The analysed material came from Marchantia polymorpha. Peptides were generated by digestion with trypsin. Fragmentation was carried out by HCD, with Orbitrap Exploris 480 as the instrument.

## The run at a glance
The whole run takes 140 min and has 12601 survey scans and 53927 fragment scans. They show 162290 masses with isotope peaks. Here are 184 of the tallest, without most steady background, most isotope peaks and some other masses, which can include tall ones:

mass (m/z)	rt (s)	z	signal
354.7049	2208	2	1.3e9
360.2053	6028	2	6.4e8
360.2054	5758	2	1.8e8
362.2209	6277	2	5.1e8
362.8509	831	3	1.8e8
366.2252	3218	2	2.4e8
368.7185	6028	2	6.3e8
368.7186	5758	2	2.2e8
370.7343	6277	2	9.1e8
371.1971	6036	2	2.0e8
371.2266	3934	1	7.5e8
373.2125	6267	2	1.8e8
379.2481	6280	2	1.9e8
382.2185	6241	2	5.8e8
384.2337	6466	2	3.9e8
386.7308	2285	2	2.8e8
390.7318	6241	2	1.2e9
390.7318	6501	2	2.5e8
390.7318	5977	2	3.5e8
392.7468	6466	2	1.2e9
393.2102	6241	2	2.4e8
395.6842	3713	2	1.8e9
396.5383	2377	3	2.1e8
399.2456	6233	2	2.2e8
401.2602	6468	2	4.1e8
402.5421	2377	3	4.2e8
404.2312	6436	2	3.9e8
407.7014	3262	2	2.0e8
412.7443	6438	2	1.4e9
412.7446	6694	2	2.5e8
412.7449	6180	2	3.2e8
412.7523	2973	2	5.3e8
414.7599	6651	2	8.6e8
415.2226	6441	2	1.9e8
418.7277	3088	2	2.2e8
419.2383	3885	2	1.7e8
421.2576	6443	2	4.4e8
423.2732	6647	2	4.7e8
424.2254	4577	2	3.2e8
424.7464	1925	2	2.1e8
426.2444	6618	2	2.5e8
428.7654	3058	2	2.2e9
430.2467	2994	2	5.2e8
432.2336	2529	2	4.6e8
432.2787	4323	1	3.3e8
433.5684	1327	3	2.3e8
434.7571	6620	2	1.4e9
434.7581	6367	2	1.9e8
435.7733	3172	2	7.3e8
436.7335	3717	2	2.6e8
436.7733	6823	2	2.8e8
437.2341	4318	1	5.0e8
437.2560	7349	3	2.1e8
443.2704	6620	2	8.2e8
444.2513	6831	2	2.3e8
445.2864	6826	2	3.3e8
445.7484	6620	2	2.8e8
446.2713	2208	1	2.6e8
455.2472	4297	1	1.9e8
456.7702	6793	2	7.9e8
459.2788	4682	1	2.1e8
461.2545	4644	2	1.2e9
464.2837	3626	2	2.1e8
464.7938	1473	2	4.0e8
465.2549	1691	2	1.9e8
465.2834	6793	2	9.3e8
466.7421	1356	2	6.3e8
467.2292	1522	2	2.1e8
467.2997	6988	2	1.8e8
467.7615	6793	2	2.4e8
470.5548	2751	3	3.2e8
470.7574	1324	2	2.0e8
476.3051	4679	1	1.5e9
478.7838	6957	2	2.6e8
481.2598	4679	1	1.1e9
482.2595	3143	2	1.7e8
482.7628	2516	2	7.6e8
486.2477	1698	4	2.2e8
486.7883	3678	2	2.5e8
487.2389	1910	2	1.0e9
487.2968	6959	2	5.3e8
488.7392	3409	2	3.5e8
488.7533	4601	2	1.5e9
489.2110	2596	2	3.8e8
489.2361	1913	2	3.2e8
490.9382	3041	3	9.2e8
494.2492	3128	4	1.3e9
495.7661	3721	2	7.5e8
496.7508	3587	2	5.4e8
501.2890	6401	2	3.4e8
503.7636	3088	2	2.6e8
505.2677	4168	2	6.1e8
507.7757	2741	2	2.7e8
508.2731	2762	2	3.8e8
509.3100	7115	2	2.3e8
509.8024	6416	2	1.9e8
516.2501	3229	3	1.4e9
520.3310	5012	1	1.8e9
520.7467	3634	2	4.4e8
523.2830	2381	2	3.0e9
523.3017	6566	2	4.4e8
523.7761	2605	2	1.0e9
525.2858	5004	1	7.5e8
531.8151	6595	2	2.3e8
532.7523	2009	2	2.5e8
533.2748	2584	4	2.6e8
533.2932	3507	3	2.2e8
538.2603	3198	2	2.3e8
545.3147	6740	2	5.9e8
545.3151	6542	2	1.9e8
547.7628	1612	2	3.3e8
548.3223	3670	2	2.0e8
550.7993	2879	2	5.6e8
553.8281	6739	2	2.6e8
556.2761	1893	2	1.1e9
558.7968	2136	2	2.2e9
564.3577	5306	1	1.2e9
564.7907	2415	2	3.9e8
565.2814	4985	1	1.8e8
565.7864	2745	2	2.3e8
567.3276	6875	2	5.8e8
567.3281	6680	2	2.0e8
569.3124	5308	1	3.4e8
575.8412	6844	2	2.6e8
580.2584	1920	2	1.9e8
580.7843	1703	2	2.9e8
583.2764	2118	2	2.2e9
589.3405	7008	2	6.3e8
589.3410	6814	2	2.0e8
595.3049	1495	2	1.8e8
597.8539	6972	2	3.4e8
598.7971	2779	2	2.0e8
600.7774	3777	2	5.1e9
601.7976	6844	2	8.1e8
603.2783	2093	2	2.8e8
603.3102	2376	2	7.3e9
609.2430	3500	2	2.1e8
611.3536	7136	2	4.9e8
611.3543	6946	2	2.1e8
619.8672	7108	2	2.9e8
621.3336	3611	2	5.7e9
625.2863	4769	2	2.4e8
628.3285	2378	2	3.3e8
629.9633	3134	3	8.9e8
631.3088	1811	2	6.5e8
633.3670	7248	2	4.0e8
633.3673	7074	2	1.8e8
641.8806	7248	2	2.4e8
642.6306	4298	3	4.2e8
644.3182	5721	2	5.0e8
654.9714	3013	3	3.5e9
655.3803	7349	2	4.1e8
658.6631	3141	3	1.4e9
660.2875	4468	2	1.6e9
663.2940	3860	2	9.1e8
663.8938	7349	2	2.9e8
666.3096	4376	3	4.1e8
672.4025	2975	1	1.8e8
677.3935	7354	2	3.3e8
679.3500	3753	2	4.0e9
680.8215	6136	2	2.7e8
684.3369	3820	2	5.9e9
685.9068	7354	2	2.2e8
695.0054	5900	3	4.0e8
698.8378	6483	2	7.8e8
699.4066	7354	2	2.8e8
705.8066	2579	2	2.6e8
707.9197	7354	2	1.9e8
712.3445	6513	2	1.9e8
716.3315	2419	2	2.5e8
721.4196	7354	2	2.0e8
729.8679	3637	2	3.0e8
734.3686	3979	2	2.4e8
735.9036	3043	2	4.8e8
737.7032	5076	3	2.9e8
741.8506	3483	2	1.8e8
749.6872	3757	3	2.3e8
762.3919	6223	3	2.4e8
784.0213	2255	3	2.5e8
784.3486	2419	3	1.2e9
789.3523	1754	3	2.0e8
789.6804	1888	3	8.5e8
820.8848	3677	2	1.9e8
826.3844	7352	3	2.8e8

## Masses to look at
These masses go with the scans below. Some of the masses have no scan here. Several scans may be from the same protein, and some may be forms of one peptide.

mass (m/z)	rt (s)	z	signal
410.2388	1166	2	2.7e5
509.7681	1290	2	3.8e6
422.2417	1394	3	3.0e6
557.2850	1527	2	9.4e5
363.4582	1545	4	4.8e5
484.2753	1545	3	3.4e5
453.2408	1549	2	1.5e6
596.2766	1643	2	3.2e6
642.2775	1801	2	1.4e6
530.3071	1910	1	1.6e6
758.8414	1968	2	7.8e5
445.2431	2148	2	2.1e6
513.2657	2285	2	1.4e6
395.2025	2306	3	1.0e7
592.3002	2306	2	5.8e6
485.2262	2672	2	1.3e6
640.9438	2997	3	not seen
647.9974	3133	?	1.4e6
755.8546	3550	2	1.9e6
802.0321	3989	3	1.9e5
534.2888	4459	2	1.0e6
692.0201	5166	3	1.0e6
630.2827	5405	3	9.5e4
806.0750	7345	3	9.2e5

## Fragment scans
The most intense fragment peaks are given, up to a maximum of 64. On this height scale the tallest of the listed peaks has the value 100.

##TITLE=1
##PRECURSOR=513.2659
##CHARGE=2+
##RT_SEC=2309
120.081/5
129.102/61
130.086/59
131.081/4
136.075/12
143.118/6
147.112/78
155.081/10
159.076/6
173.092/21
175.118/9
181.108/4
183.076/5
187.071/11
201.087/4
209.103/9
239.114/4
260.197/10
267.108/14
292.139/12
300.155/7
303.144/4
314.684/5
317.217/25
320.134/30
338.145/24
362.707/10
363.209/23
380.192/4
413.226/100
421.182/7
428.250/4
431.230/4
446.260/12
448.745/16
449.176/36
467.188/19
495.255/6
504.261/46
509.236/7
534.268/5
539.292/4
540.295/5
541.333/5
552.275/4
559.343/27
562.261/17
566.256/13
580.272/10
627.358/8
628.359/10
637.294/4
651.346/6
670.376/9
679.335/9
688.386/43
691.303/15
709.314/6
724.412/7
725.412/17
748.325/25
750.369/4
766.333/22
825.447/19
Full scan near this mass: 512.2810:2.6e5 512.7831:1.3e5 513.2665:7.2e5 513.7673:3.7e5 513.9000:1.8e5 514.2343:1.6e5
Fragment assignments:
147.11  y1
260.20  y2
317.22  y3
446.26  y4
559.34  y5
688.39  y6
825.45  y7
413.23  y7++
448.75  y8++
201.09  b2
338.15  b3
467.19  b4
580.27  b5
709.31  b6
766.33  b7
129.10  y1-H2O
130.09  y1-NH3
428.25  y4-H2O
541.33  y5-H2O
670.38  y6-H2O
183.08  b2-H2O
320.13  b3-H2O
449.18  b4-H2O
562.26  b5-H2O
691.30  b6-H2O
748.33  b7-H2O
173.09  a2
552.28  a5
504.26  precursor-H2O++
159.08  internal EG-CO
181.11  internal AH-CO
187.07  internal EG
209.10  internal AH
239.11  internal HE-CO
267.11  internal HE
300.16  internal LEG
380.19  internal HEL
509.24  internal HELE
Match: EAHELEGLK
Estimated confidence: almost certain, 99%
Other possibilities: none close

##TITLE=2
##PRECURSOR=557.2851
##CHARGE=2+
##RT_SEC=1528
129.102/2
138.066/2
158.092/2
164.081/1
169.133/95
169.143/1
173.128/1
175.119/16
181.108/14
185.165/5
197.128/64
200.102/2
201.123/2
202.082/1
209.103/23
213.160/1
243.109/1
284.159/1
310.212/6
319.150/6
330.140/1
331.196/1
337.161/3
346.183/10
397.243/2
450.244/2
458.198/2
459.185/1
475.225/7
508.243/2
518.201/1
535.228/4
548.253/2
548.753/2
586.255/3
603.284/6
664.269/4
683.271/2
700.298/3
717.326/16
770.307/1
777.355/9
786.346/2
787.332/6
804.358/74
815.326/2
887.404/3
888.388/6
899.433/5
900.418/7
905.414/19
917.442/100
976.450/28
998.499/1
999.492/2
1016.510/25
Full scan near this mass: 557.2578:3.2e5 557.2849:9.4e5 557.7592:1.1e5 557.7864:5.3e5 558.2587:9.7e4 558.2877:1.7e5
Fragment assignments:
175.12  y1
346.18  y3
475.23  y4
603.28  y5
717.33  y6
804.36  y7
917.44  y8
1016.51  y9
197.13  b2
310.21  b3
397.24  b4
158.09  y1-NH3
458.20  y4-NH3
586.26  y5-NH3
700.30  y6-NH3
786.35  y7-H2O
787.33  y7-NH3
899.43  y8-H2O
900.42  y8-NH3
998.50  y9-H2O
999.49  y9-NH3
169.13  a2
173.13  internal IS-CO
185.17  internal VI-CO
201.12  internal IS
202.08  internal SN
213.16  internal VI
243.11  internal NQ
330.14  internal SNQ
459.19  internal SNQE
Match: PVISNQEGNR
Estimated confidence: almost certain, 99%
Other possibilities: none close

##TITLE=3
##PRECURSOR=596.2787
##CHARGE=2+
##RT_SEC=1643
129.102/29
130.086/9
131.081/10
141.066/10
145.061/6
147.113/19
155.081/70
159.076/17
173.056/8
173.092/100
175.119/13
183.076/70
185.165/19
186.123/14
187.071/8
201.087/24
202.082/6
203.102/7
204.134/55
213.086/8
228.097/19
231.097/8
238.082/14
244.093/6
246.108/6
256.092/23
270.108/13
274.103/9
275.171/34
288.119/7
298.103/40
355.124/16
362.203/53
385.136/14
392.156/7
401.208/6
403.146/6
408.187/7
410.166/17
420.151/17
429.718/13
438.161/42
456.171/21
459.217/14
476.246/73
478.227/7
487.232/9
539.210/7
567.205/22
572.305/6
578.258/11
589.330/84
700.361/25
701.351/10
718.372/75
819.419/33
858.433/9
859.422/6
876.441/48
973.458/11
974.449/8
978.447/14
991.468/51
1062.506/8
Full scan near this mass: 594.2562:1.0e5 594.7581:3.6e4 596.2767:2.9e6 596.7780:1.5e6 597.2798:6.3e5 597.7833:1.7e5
Fragment assignments:
147.11  y1
204.13  y2
275.17  y3
362.20  y4
476.25  y5
589.33  y6
718.37  y7
819.42  y8
876.44  y9
991.47  y10
1062.51  y11
201.09  b2
129.10  y1-H2O
130.09  y1-NH3
186.12  y2-H2O
459.22  y5-NH3
572.31  y6-NH3
700.36  y7-H2O
701.35  y7-NH3
401.21  y8-H2O++
858.43  y9-H2O
859.42  y9-NH3
429.72  y9-H2O++
973.46  y10-H2O
974.45  y10-NH3
487.23  y10-H2O++
183.08  b2-H2O
298.10  b3-H2O
355.12  b4-H2O
456.17  b5-H2O
173.09  a2
288.12  a3
131.08  internal GT-CO
141.07  internal GT-H2O
145.06  internal DG-CO
159.08  internal GT
173.06  internal DG
187.07  internal AD
202.08  internal NS
203.10  internal TE-CO
213.09  internal TE-H2O
231.10  internal TE
244.09  internal ADG
256.09  internal DGT-H2O
274.10  internal DGT
403.15  internal DGTE
Match: EADGTELNSAGK
Estimated confidence: almost certain, 99%
Other possibilities: none close

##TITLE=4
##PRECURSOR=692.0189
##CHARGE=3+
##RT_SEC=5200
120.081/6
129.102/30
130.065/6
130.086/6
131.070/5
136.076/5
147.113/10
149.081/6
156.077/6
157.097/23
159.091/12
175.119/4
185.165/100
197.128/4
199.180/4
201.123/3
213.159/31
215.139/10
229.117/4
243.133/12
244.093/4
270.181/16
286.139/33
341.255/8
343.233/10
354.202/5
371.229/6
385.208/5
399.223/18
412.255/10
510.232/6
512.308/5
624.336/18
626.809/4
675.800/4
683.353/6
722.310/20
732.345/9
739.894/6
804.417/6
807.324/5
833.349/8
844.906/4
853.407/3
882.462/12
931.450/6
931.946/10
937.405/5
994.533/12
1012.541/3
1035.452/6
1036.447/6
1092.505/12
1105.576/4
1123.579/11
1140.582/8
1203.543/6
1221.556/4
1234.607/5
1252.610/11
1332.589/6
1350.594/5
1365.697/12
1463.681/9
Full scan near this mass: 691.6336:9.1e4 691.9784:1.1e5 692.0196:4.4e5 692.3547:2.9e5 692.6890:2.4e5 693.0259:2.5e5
Fragment assignments:
147.11  y1
343.23  y3
510.23  y4
722.31  y6
1092.51  y10
1221.56  y11
1350.59  y12
675.80  y12++
1463.68  y13
732.35  y13++
853.41  y15++
931.45  y17++
213.16  b2
270.18  b3
129.10  y1-H2O
130.09  y1-NH3
412.26  y4-H3PO4
624.34  y6-H3PO4
833.35  y7-NH3
994.53  y10-H3PO4
1123.58  y11-H3PO4
1203.54  y11-H2O
1252.61  y12-H3PO4
1332.59  y12-H2O
626.81  y12-H3PO4++
1365.70  y13-H3PO4
683.35  y13-H3PO4++
739.89  y14-H3PO4++
804.42  y15-H3PO4++
882.46  y17-H3PO4++
185.17  a2
157.10  internal VG
197.13  internal PV
201.12  internal VE-CO
215.14  internal EI-CO
229.12  internal VE
243.13  internal EI
244.09  internal EGG
286.14  internal GVE
385.21  internal VGVE
399.22  internal GVEI
931.95  y17++ isotope
Match: LVGVEILEEGGKQPDS[Phospho]PVK
Estimated confidence: almost certain, 99%
Other possibilities: none close

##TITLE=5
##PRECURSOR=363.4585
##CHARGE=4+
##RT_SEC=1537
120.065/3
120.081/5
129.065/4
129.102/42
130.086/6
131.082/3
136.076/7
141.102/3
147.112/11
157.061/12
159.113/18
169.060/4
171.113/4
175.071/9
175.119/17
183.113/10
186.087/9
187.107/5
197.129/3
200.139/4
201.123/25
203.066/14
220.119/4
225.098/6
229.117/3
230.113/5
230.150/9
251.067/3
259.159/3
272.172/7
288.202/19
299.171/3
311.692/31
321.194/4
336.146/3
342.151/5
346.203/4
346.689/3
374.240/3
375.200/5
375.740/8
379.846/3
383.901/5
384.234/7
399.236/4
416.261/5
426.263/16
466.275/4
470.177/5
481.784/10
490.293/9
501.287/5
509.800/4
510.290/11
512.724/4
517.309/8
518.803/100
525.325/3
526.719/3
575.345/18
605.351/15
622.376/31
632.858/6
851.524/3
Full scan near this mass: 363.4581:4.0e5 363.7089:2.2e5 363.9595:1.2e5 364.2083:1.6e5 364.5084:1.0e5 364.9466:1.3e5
Fragment assignments:
175.12  y1
272.17  y2
525.33  y4
622.38  y5
311.69  y5++
375.74  y6++
851.52  y7
426.26  y7++
490.29  y8++
518.80  y9++
346.20  y9+++
575.35  y10++
383.90  y10+++
632.86  y11++
187.11  b2
605.35  y5-NH3
481.78  y8-NH3++
509.80  y9-H2O++
510.29  y9-NH3++
159.11  a2
171.11  internal IG
175.07  internal SD-CO
186.09  internal GQ
201.12  internal DI-CO
203.07  internal SD
229.12  internal DI
230.11  internal QT
230.15  internal TK
299.17  internal IGQ
Match: VSDIGQTKPPRPR
Estimated confidence: almost certain, 99%
Other possibilities: none close

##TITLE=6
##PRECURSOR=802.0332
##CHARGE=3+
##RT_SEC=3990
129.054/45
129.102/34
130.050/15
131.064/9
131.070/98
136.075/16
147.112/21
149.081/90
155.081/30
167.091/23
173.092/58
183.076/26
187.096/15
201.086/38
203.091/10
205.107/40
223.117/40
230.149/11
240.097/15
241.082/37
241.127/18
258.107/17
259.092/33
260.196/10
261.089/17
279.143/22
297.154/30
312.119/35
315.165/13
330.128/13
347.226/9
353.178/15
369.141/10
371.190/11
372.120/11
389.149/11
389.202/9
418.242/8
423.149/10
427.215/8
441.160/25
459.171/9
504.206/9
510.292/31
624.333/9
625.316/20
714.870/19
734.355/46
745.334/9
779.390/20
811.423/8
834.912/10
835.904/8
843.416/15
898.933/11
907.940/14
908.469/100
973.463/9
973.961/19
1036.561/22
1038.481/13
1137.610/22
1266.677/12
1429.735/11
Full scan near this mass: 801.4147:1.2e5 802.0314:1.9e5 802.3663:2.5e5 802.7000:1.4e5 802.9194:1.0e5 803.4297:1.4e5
Fragment assignments:
147.11  y1
260.20  y2
347.23  y3
510.29  y4
625.32  y5
811.42  y7
908.47  y8
1036.56  y9
1137.61  y10
714.87  y12++
779.39  y13++
843.42  y14++
907.94  y15++
973.46  y16++
201.09  b2
330.13  b3
459.17  b4
129.10  y1-H2O
624.33  y11-H2O++
834.91  y14-NH3++
898.93  y15-H2O++
183.08  b2-H2O
312.12  b3-H2O
441.16  b4-H2O
173.09  a2
389.15  internal MEQ
136.08  Y immonium
973.96  y16++ isotope
Match: EAEEMEQEYQTKPSVDYSLK
Estimated confidence: almost certain, 99%
Other possibilities: none close

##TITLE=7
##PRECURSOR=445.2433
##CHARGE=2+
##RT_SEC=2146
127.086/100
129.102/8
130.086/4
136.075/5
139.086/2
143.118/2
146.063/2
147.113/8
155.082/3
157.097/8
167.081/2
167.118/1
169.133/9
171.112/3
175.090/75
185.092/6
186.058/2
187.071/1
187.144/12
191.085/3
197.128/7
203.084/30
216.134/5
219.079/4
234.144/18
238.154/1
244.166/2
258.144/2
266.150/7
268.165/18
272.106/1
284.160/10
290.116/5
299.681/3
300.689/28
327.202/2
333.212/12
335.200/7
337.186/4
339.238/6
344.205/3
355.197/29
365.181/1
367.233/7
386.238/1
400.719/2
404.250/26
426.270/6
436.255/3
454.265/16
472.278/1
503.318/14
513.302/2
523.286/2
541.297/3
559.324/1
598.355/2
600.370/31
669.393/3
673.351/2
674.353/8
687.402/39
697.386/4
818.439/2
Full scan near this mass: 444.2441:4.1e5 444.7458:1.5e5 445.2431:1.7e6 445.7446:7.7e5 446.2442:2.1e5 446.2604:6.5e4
Fragment assignments:
147.11  y1
234.14  y2
333.21  y3
404.25  y4
503.32  y5
600.37  y6
300.69  y6++
687.40  y7
344.21  y7++
818.44  y8
203.08  b2
290.12  b3
129.10  y1-H2O
130.09  y1-NH3
216.13  y2-H2O
386.24  y4-H2O
669.39  y7-H2O
335.20  y7-H2O++
400.72  y8-H2O++
272.11  b3-H2O
175.09  a2
143.12  internal VA-CO
157.10  internal SP-CO
167.08  internal SP-H2O
169.13  internal PV-CO
171.11  internal VA
185.09  internal SP
191.09  internal MS-CO
197.13  internal PV
219.08  internal MS
258.14  internal AVS
266.15  internal SPV-H2O
268.17  internal PVA
284.16  internal SPV
355.20  internal SPVA
367.23  internal PVAV
454.27  internal PVAVS
Match: AMSPVAVSK
Estimated confidence: almost certain, 99%
Other possibilities: none close

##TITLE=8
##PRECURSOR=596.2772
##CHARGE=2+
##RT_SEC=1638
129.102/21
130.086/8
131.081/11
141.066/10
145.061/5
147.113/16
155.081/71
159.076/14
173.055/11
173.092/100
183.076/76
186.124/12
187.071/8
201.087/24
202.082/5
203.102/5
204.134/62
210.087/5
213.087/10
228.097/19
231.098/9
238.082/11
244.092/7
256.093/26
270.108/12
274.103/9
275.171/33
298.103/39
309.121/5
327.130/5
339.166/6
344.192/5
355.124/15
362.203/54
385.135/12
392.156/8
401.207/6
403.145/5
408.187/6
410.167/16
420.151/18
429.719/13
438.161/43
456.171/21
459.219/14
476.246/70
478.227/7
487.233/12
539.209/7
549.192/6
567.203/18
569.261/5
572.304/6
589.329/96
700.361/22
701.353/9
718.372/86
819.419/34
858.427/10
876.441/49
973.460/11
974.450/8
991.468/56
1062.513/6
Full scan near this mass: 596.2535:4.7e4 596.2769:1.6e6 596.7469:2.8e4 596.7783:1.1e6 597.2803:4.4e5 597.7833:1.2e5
Same precursor as scan 3 and at about the same time. The peaks in common include scan 3's y4, y5, y6, y7, y8, y9, y10 and y11.
Fragment assignments:
147.11  y1
204.13  y2
275.17  y3
362.20  y4
476.25  y5
589.33  y6
718.37  y7
819.42  y8
876.44  y9
991.47  y10
1062.51  y11
201.09  b2
129.10  y1-H2O
130.09  y1-NH3
186.12  y2-H2O
344.19  y4-H2O
459.22  y5-NH3
572.30  y6-NH3
700.36  y7-H2O
701.35  y7-NH3
401.21  y8-H2O++
858.43  y9-H2O
429.72  y9-H2O++
973.46  y10-H2O
974.45  y10-NH3
487.23  y10-H2O++
183.08  b2-H2O
298.10  b3-H2O
355.12  b4-H2O
456.17  b5-H2O
173.09  a2
131.08  internal GT-CO
141.07  internal GT-H2O
145.06  internal DG-CO
159.08  internal GT
173.06  internal DG
187.07  internal AD
202.08  internal NS
203.10  internal TE-CO
213.09  internal TE-H2O
231.10  internal TE
244.09  internal ADG
256.09  internal DGT-H2O
274.10  internal DGT
403.15  internal DGTE
Match: EADGTELNSAGK
Estimated confidence: almost certain, 99%
Other possibilities: none close

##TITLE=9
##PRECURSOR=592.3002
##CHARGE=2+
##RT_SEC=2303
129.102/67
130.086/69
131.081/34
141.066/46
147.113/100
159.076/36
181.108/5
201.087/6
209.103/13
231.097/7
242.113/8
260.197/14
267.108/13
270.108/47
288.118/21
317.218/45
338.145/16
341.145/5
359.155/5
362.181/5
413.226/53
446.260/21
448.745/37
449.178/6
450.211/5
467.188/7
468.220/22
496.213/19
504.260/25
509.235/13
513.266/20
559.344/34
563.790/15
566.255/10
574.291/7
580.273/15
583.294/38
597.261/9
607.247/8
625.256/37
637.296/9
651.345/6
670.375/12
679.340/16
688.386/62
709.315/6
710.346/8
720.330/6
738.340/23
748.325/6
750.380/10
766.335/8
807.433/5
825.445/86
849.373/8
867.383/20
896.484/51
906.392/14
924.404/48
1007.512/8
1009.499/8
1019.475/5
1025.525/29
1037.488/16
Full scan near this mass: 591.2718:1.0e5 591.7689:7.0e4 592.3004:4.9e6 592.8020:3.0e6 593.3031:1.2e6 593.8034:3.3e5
Relative to scan 1, the neutral mass is about 158.07 Da heavier. Shared peaks include scan 1's y2, y3, y4, y5, y6, y7, y7++ and y8++. Shifted by that mass: that scan's b2 to 359.16 (b4 here), b3 to 496.21 (b5 here), b4 to 625.26 (b6 here), b5 to 738.34 (b7 here), b6 to 867.38 (b8 here).
Fragment assignments:
147.11  y1
260.20  y2
317.22  y3
446.26  y4
559.34  y5
688.39  y6
825.45  y7
413.23  y7++
896.48  y8
448.75  y8++
1025.53  y9
513.27  y9++
563.79  y10++
159.08  b2
288.12  b3
359.16  b4
496.21  b5
625.26  b6
738.34  b7
867.38  b8
924.40  b9
1037.49  b10
129.10  y1-H2O
130.09  y1-NH3
670.38  y6-H2O
807.43  y7-H2O
1007.51  y9-H2O
504.26  y9-H2O++
141.07  b2-H2O
270.11  b3-H2O
341.15  b4-H2O
607.25  b6-H2O
720.33  b7-H2O
849.37  b8-H2O
906.39  b9-H2O
1019.48  b10-H2O
131.08  a2
468.22  a5
597.26  a6
710.35  a7
1009.50  a10
583.29  precursor-H2O++
181.11  internal AH-CO
201.09  internal EA
209.10  internal AH
231.10  internal TE
267.11  internal HE
338.15  internal EAH
467.19  internal EAHE
509.24  internal HELE
Match: GTEAHELEGLK
Estimated confidence: almost certain, 99%
Other possibilities: none close

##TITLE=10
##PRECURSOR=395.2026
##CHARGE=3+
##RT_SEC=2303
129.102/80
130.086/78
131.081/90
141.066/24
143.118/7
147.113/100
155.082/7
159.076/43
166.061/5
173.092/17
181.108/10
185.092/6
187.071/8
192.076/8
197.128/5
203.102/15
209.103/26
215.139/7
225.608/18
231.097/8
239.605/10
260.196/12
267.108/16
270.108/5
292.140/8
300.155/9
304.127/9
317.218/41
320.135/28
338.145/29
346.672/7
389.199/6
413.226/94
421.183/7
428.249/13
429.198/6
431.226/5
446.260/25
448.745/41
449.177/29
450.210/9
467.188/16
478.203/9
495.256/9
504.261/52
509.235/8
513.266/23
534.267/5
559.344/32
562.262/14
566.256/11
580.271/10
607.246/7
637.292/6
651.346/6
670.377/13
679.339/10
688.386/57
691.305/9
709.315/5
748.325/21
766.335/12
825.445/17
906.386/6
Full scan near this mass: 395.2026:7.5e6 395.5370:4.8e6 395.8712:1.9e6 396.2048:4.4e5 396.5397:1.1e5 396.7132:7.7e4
Same neutral mass as scan 9, at another charge and at about the same time. Recurring here: scan 9's y3, y4, y5, y6, y7, y7++, y8++ and y9++.
Fragment assignments:
147.11  y1
260.20  y2
317.22  y3
446.26  y4
559.34  y5
688.39  y6
825.45  y7
413.23  y7++
448.75  y8++
513.27  y9++
159.08  b2
129.10  y1-H2O
130.09  y1-NH3
428.25  y4-H2O
670.38  y6-H2O
504.26  y9-H2O++
141.07  b2-H2O
270.11  b3-H2O
478.20  b5-H2O
239.61  b5-H2O++
607.25  b6-H2O
304.13  b6-H2O++
906.39  b9-H2O
131.08  a2
389.20  precursor-H2O+++
181.11  internal AH-CO
187.07  internal EG
203.10  internal TE-CO
209.10  internal AH
231.10  internal TE
267.11  internal HE
300.16  internal LEG
320.14  internal EAH-H2O
338.15  internal EAH
429.20  internal ELEG
467.19  internal EAHE
509.24  internal HELE
Match: GTEAHELEGLK
Estimated confidence: almost certain, 99%
Other possibilities: none close

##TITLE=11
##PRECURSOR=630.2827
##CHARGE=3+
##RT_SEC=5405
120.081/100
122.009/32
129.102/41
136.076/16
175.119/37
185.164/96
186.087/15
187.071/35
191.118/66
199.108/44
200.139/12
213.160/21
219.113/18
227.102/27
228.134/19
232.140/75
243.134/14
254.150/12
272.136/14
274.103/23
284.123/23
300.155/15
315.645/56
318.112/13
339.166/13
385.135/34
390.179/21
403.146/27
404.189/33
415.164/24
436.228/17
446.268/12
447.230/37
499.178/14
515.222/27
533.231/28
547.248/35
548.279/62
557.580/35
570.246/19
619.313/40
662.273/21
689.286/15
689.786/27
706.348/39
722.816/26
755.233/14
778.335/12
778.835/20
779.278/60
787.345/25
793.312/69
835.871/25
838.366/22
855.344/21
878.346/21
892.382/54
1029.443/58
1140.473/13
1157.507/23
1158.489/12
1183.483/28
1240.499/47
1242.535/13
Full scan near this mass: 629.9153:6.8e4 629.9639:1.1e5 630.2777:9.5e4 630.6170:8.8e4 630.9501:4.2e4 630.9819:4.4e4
Fragment assignments:
175.12  y1
547.25  y4
662.27  y5
793.31  y6
892.38  y7
1029.44  y8
515.22  y8++
1157.51  y9
722.82  y12++
787.35  y13++
835.87  y14++
557.58  y14+++
219.11  b2
272.14  y2-NH3
1140.47  y9-NH3
570.25  y9-H2O++
778.34  y13-H2O++
778.84  y13-NH3++
191.12  a2
284.12  internal PEG
318.11  internal EGM
415.16  internal PEGM
120.08  F immonium
Match: AFPEGMVQHVMDEENR
Estimated confidence: almost certain, 99%
Other possibilities: none close
Apparently also in the isolation window: VLGQLHGGPSSC[Methylthio]SATGTNR, 3+, precursor 629.96. Ions: b2 213.16, y4 447.23, y5 548.28, y6 619.31, y7 706.35, y8 855.34, y12 1183.48, y13 1240.50

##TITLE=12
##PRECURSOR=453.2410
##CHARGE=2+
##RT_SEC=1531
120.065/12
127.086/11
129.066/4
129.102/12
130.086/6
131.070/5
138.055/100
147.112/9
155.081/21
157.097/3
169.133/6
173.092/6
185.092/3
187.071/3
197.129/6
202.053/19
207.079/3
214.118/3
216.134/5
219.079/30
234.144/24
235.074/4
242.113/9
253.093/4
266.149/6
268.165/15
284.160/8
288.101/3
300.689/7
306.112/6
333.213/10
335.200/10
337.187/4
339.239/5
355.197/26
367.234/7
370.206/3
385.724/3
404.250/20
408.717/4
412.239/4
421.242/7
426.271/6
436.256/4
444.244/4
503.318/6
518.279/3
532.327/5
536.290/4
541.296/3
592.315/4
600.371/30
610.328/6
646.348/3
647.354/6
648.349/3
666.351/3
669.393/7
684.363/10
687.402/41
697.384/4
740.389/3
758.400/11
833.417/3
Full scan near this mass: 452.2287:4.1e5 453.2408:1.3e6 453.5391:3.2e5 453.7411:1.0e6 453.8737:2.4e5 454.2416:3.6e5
Compared with scan 7, the neutral mass is about 16.00 Da heavier. The peaks in common include that scan's y1, y2, y3, y4, y5, y6, y6++ and y7. Shifted by that mass: that scan's b2 to 219.08, b3 to 306.11.
Fragment assignments:
147.11  y1
234.14  y2
333.21  y3
404.25  y4
503.32  y5
600.37  y6
300.69  y6++
687.40  y7
219.08  b2
306.11  b3
129.10  y1-H2O
130.09  y1-NH3
216.13  y2-H2O
669.39  y7-H2O
335.20  y7-H2O++
408.72  y8-H2O++
155.08  b2-CH4SO
242.11  b3-CH4SO
288.10  b3-H2O
421.24  precursor-CH4SO++
266.15  internal SPV-H2O
268.17  internal PVA
284.16  internal SPV
355.20  internal SPVA
367.23  internal PVAV
Match: AM[Oxidation]SPVAVSK
Estimated confidence: almost certain, 99%
Other possibilities: none close

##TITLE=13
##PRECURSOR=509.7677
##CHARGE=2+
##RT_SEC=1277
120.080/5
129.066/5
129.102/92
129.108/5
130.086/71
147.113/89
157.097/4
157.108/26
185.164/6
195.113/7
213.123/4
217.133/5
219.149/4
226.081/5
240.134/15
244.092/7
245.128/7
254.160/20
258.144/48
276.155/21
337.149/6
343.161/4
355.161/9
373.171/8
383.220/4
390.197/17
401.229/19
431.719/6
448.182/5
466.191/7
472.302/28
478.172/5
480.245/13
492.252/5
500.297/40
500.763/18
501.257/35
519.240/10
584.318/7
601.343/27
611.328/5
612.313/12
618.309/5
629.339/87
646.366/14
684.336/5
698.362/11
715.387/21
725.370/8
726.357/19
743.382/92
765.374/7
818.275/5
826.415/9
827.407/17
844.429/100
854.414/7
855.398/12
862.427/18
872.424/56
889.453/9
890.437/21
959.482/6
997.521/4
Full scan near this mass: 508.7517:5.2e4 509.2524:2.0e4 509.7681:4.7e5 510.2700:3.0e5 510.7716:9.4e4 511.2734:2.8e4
Fragment assignments:
147.11  y1
276.16  y2
390.20  y3
519.24  y4
618.31  y5
765.37  y6
862.43  y7
431.72  y7++
254.16  b2
401.23  b3
500.30  b4
629.34  b5
743.38  b6
872.42  b7
129.10  y1-H2O
130.09  y1-NH3
258.14  y2-H2O
373.17  y3-NH3
383.22  b3-H2O
611.33  b5-H2O
612.31  b5-NH3
725.37  b6-H2O
726.36  b6-NH3
854.41  b7-H2O
855.40  b7-NH3
472.30  a4
601.34  a5
715.39  a6
844.43  a7
500.76  precursor-H2O++
501.26  precursor-NH3++
217.13  internal PF-CO
226.08  internal EN-H2O
244.09  internal EN
245.13  internal PF
343.16  internal VEN
120.08  F immonium
Match: RPFVENEK
Estimated confidence: almost certain, 99%
Other possibilities: none close

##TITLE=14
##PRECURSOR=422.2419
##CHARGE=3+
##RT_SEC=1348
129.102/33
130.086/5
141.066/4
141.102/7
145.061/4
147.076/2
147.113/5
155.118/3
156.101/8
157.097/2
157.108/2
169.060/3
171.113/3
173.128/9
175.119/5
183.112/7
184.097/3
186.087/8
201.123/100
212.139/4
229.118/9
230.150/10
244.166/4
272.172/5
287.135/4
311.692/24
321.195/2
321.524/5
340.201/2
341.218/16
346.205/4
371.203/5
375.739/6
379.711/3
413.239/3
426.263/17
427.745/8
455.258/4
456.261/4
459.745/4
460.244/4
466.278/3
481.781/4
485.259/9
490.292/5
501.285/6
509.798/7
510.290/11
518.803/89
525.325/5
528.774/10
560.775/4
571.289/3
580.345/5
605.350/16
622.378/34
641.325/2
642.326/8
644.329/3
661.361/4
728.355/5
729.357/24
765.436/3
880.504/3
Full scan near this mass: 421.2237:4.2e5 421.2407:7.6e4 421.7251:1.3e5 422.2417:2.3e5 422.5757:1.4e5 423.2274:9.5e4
Relative to scan 5, this peptide measures about 186.10 Da lighter. Shared peaks include that scan's y4, y5, y5++, y6++, y7++, y8++, y9++ and y9+++.
Fragment assignments:
175.12  y1
272.17  y2
525.33  y4
622.38  y5
311.69  y5++
375.74  y6++
426.26  y7++
490.29  y8++
518.80  y9++
346.21  y9+++
229.12  b2
157.11  y1-H2O
605.35  y5-NH3
481.78  y8-NH3++
509.80  y9-H2O++
510.29  y9-NH3++
201.12  a2
171.11  internal IG
186.09  internal GQ
212.14  internal TK-H2O
230.15  internal TK
287.14  internal GQT
455.26  internal QTKP
Match: DIGQTKPPRPR
Estimated confidence: almost certain, 99%
Other possibilities: none close

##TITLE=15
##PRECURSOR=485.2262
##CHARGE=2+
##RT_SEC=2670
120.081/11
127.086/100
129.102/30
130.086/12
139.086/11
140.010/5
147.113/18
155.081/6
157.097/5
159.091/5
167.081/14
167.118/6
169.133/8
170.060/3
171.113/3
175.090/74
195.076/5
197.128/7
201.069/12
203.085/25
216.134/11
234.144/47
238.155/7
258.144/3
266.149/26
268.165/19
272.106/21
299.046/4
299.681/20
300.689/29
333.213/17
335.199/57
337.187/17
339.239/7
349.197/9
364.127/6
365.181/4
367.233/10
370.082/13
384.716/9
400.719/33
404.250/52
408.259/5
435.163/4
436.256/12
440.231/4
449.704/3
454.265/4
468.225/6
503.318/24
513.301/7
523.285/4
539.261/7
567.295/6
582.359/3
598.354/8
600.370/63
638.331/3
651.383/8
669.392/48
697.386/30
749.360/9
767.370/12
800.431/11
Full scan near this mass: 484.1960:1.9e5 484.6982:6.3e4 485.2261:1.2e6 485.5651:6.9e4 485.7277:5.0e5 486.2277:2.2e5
Compared with scan 7, this peptide measures about 79.97 Da heavier. Recurring here: that scan's b2, y1, y2, y3, y4, y5, y6 and y6++. Shifted by that mass: that scan's b3 to 370.08, y7 to 767.37.
Fragment assignments:
147.11  y1
234.14  y2
333.21  y3
404.25  y4
503.32  y5
600.37  y6
300.69  y6++
767.37  y7
449.70  y8++
203.09  b2
370.08  b3
129.10  y1-H2O
130.09  y1-NH3
216.13  y2-H2O
582.36  y6-H2O
669.39  y7-H3PO4
749.36  y7-H2O
335.20  y7-H3PO4++
800.43  y8-H3PO4
400.72  y8-H3PO4++
272.11  b3-H3PO4
468.23  b5-H3PO4
539.26  b6-H3PO4
638.33  b7-H3PO4
175.09  a2
169.13  internal PV-CO
171.11  internal VA
197.13  internal PV
258.14  internal AVS
268.17  internal PVA
299.05  internal MS[Phospho]
364.13  internal S[Phospho]PV
367.23  internal PVAV
435.16  internal S[Phospho]PVA
454.27  internal PVAVS
Match: AMS[Phospho]PVAVSK
Estimated confidence: almost certain, 99%
Other possibilities: none close

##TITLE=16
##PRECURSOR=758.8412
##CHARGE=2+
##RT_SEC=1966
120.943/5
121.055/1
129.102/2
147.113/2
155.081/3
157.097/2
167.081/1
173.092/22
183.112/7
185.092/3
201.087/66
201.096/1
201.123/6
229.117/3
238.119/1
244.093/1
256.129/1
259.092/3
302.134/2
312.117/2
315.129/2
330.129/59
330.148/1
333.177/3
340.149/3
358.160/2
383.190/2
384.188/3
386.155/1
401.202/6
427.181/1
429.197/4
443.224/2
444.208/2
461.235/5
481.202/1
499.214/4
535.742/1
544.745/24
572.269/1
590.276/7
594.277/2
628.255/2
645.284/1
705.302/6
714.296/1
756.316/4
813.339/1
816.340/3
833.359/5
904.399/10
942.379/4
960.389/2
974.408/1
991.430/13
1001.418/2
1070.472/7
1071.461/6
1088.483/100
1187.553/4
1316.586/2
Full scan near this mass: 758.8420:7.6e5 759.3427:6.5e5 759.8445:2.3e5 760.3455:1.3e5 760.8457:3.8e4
Fragment assignments:
147.11  y1
333.18  y3
461.24  y4
590.28  y5
705.30  y6
833.36  y7
904.40  y8
991.43  y9
1088.48  y10
544.75  y10++
1187.55  y11
594.28  y11++
1316.59  y12
201.09  b2
330.13  b3
429.20  b4
129.10  y1-H2O
443.22  y4-H2O
444.21  y4-NH3
572.27  y5-H2O
816.34  y7-NH3
974.41  y9-NH3
1070.47  y10-H2O
1071.46  y10-NH3
535.74  y10-H2O++
312.12  b3-H2O
173.09  a2
302.13  a3
401.20  a4
157.10  internal PS-CO
167.08  internal PS-H2O
185.09  internal PS
201.12  internal EV-CO
229.12  internal EV
238.12  internal PSA-H2O
244.09  internal QD
256.13  internal PSA
259.09  internal EE
315.13  internal AQD
340.15  internal EEV-H2O
358.16  internal EEV
384.19  internal PSAQ
499.21  internal PSAQD
628.26  internal PSAQDE
Match: AEEVPSAQDEQGEK
Estimated confidence: almost certain, 99%
Other possibilities: none close

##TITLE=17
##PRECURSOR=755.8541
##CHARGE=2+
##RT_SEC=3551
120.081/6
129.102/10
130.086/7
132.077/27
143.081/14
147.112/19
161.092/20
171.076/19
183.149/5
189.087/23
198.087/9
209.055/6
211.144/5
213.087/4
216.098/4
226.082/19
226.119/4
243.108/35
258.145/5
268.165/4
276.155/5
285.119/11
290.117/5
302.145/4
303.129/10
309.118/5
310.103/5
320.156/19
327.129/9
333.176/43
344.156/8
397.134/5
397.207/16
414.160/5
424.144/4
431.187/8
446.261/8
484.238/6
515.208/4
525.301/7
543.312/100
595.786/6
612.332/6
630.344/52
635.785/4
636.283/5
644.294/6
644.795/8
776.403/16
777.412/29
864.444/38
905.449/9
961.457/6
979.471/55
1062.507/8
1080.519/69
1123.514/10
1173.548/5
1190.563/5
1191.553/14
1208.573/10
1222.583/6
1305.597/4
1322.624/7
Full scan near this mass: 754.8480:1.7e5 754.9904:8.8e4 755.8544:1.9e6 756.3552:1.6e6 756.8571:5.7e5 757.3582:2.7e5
Fragment assignments:
147.11  y1
276.16  y2
333.18  y3
446.26  y4
543.31  y5
630.34  y6
777.41  y7
864.44  y8
979.47  y9
1080.52  y10
1208.57  y11
1322.62  y12
189.09  b2
303.13  b3
431.19  b4
129.10  y1-H2O
130.09  y1-NH3
258.15  y2-H2O
525.30  y5-H2O
612.33  y6-H2O
961.46  y9-H2O
1062.51  y10-H2O
1190.56  y11-H2O
1191.55  y11-NH3
595.79  y11-H2O++
1305.60  y12-NH3
171.08  b2-H2O
285.12  b3-H2O
414.16  b4-NH3
515.21  b5-NH3
161.09  a2
183.15  internal PL-CO
198.09  internal TN-H2O
211.14  internal PL
216.10  internal TN
243.11  internal NQ
268.17  internal PLG
344.16  internal TNQ
397.21  internal PLGE
120.08  F immonium
Match: STNQTDSFSPLGEK
Estimated confidence: almost certain, 99%
Other possibilities: none close

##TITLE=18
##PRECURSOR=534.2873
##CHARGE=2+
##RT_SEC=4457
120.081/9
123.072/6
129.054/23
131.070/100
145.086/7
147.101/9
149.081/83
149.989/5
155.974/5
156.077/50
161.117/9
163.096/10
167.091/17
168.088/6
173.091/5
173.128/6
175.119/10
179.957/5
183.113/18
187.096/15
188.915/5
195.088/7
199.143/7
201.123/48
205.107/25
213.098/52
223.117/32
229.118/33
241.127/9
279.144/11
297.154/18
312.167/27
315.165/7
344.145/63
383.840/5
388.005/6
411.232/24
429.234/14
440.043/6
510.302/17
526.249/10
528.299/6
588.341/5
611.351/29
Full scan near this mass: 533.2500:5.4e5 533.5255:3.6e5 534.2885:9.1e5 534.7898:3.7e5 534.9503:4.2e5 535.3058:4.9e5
Fragment assignments:
156.08  y1
213.10  y2
312.17  y3
411.23  y4
510.30  y5
611.35  y6
229.12  b2
344.15  b3
195.09  y2-H2O
201.12  a2
429.23  internal DITV
Match: LDDITVVVGH
Estimated confidence: almost certain, 99%
Other possibilities: none close

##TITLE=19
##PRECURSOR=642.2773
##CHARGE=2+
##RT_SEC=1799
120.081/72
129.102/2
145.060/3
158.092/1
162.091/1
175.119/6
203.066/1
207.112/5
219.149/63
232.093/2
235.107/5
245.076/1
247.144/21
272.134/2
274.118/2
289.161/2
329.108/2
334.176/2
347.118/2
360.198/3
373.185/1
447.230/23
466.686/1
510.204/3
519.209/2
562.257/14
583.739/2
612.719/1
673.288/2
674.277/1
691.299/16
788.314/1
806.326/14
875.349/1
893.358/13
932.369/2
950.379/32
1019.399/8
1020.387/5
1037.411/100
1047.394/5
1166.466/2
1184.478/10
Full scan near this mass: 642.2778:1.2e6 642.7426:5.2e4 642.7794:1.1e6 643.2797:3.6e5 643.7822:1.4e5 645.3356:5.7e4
Fragment assignments:
175.12  y1
289.16  y2
360.20  y3
447.23  y4
562.26  y5
691.30  y6
806.33  y7
893.36  y8
950.38  y9
1037.41  y10
519.21  y10++
1184.48  y11
247.14  b2
334.18  b3
158.09  y1-NH3
272.13  y2-NH3
673.29  y6-H2O
674.28  y6-NH3
788.31  y7-H2O
875.35  y8-H2O
932.37  y9-H2O
466.69  y9-H2O++
1019.40  y10-H2O
1020.39  y10-NH3
510.20  y10-H2O++
1166.47  y11-H2O
583.74  y11-H2O++
373.19  b4-H2O
219.15  a2
145.06  internal SG
203.07  internal SD
207.11  internal FS-CO
232.09  internal SGS
235.11  internal FS
245.08  internal DE
347.12  internal SGSD
120.08  F immonium
Match: VFSGSDEDSANR
Estimated confidence: almost certain, 99%
Other possibilities: none close

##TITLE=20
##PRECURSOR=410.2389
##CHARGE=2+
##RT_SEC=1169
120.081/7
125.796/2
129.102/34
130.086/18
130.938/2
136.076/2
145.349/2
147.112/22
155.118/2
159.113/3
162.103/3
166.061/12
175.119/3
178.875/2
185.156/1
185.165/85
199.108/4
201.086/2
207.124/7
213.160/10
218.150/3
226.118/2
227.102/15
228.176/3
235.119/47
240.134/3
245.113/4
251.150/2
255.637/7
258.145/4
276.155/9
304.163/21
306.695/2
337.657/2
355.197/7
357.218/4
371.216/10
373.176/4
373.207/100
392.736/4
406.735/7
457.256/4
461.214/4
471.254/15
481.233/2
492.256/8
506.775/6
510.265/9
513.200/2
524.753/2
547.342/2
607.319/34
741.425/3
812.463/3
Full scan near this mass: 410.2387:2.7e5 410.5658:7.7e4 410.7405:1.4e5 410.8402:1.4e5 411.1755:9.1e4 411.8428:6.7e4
Fragment assignments:
147.11  y1
276.16  y2
373.21  y3
510.27  y4
255.64  y4++
607.32  y5
304.16  y5++
213.16  b2
129.10  y1-H2O
130.09  y1-NH3
258.15  y2-H2O
355.20  y3-H2O
492.26  y4-H2O
185.17  a2
199.11  internal PE-CO
207.12  internal PH-CO
227.10  internal PE
235.12  internal PH
461.21  internal PHPE
Match: VIPHPEK
Estimated confidence: highly likely, 95%
Other possibilities: none close

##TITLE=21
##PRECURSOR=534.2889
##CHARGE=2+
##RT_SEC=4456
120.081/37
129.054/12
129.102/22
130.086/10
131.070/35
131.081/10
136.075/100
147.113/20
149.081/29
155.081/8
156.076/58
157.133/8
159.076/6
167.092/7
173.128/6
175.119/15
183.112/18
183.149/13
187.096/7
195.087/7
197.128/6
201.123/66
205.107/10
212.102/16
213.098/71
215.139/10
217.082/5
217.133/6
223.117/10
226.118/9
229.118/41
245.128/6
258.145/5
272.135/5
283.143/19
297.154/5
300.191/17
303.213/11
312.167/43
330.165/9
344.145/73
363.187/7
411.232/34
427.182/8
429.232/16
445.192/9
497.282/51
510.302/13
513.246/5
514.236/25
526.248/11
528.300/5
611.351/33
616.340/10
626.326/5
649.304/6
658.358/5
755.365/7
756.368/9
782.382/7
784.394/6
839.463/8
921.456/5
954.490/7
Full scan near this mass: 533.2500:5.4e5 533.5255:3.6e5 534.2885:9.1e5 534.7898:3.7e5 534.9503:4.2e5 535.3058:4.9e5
The same precursor as scan 18 and at about the same time. The peaks in common include scan 18's b2, b3, y1, y2, y3, y4, y5 and y6.
Fragment assignments:
156.08  y1
213.10  y2
312.17  y3
411.23  y4
510.30  y5
611.35  y6
839.46  y8
954.49  y9
229.12  b2
344.15  b3
195.09  y2-H2O
201.12  a2
300.19  internal TVV
330.17  internal DIT
429.23  internal DITV
445.19  internal DDIT
Match: LDDITVVVGH
Estimated confidence: almost certain, 99%
Other possibilities: none close

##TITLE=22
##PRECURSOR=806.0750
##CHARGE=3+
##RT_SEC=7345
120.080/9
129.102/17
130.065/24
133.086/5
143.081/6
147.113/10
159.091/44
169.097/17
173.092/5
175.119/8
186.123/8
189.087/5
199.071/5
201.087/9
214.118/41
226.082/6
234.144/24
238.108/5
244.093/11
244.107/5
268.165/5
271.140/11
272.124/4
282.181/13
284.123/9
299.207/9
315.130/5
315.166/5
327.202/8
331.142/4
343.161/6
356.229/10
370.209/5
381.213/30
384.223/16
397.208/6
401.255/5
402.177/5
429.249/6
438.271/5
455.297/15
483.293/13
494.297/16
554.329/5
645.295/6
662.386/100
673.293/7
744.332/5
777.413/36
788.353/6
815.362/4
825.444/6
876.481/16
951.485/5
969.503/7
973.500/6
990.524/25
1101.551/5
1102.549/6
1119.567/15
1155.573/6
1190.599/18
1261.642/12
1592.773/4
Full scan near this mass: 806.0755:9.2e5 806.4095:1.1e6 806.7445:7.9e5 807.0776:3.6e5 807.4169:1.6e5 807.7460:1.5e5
Fragment assignments:
147.11  y1
234.14  y2
381.21  y3
494.30  y4
662.39  y6
777.41  y7
876.48  y8
990.52  y9
1119.57  y10
1190.60  y11
1261.64  y12
214.12  b3
327.20  b4
384.22  b5
483.29  b6
554.33  b7
825.44  b10
969.50  b12
1155.57  b13
129.10  y1-H2O
973.50  y9-NH3
1101.55  y10-H2O
1102.55  y10-NH3
951.49  b12-H2O
186.12  a3
299.21  a4
356.23  a5
455.30  a6
143.08  internal AA
169.10  internal PA
173.09  internal AE-CO
201.09  internal AE
226.08  internal EN-H2O
244.09  internal EN
244.11  internal GW
272.12  internal DGV
282.18  internal PAL
284.12  internal DPA
315.13  internal AEN
331.14  internal SGW
343.16  internal ENV
397.21  internal DPAL
402.18  internal SGWA
429.25  internal PALF
120.08  F immonium
159.09  W immonium
Match: GGVLGVADGVSGWAAENVDPALFSK
Estimated confidence: almost certain, 99%
Other possibilities: none close

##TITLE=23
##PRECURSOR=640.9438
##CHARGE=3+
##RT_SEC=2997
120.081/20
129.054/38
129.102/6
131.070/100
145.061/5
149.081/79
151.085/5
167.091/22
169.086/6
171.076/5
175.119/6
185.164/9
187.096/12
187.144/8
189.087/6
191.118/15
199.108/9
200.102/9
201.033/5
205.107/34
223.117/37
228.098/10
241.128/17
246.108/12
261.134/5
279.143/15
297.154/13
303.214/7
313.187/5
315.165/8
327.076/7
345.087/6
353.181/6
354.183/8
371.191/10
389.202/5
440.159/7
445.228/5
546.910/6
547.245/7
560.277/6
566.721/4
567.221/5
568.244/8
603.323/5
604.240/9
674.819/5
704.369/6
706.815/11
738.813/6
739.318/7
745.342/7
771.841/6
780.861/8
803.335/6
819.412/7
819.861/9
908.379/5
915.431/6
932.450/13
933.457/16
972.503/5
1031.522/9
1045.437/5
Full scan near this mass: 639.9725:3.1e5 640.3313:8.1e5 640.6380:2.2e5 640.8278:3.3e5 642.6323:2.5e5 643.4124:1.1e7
Relative to scan 11, this peptide measures about 31.98 Da heavier. Recurring here: that scan's y1 and y4. Shifted by that mass, divided by the ion's charge: scan 11's y12++ to 738.81, y13++ to 803.34, y14+++ to 568.24.
Fragment assignments:
175.12  y1
547.25  y4
908.38  y7
1045.44  y8
738.81  y12++
803.34  y13++
568.24  y14+++
706.82  y12-CH4SO++
191.12  a2
120.08  F immonium
739.32  y12++ isotope
Match: AFPEGM[Oxidation]VQHVM[Oxidation]DEENR
Estimated confidence: highly likely, 90%
Other possibilities: none close

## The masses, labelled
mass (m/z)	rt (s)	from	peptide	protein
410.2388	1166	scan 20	VIPHPEK	Protein phosphatase (A0A176W658)
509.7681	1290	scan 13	RPFVENEK	Uncharacterized protein (A0AAF6BA33)
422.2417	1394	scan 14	DIGQTKPPRPR	Uncharacterized protein (A0AAF6BA33)
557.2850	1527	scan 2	PVISNQEGNR	Uncharacterized protein (A0AAF6BA33)
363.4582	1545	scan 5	VSDIGQTKPPRPR	Uncharacterized protein (A0AAF6BA33)
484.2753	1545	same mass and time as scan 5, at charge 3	VSDIGQTKPPRPR	Uncharacterized protein (A0AAF6BA33)
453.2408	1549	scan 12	AM[Oxidation]SPVAVSK	Uncharacterized protein (A0AAF6BA33)
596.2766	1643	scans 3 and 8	EADGTELNSAGK	Uncharacterized protein (A0AAF6BA33)
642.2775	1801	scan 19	VFSGSDEDSANR	Protein phosphatase (A0A176W658)
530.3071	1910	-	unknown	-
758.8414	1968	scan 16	AEEVPSAQDEQGEK	Protein phosphatase (A0A176W658)
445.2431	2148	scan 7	AMSPVAVSK	Uncharacterized protein (A0AAF6BA33)
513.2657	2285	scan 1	EAHELEGLK	Uncharacterized protein (A0AAF6BA33)
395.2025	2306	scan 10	GTEAHELEGLK	Uncharacterized protein (A0AAF6BA33)
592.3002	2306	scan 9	GTEAHELEGLK	Uncharacterized protein (A0AAF6BA33)
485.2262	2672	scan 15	AMS[Phospho]PVAVSK	Uncharacterized protein (A0AAF6BA33)
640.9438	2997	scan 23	AFPEGM[Oxidation]VQHVM[Oxidation]DEENR	Uncharacterized protein (A0AAF6BA33)
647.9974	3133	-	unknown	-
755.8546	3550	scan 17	STNQTDSFSPLGEK	Uncharacterized protein (A0AAF6BA33)
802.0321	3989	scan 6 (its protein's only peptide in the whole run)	EAEEMEQEYQTKPSVDYSLK	NECAP PHear domain-containing protein (A0A176W346) (rests on one peptide)
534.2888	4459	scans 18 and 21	LDDITVVVGH	Protein phosphatase (A0A176W658)
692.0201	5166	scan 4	LVGVEILEEGGKQPDS[Phospho]PVK	Uncharacterized protein (A0AAF6BA33)
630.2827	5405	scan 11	AFPEGMVQHVMDEENR	Uncharacterized protein (A0AAF6BA33)
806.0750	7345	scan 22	GGVLGVADGVSGWAAENVDPALFSK	Protein phosphatase (A0A176W658)

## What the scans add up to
- Scans 1, 2, 3, 4, 5, 7, 8, 9, 10, 11, 12, 13, 14, 15, 17 and 23: 11 peptides of Uncharacterized protein (Mp_4g15120, A0AAF6BA33). These scans cover residues 1113-1137, 1173-1185, 1188-1201, 1235-1273 and 1345-1365 of its 1483 residues.
- Scans 16, 18, 19, 20, 21 and 22: 5 peptides of Protein phosphatase (AXG93_2175s1520, A0A176W658). These scans cover residues 249-255, 271-295, 425-436, 485-494 and 508-521 of its 561 residues.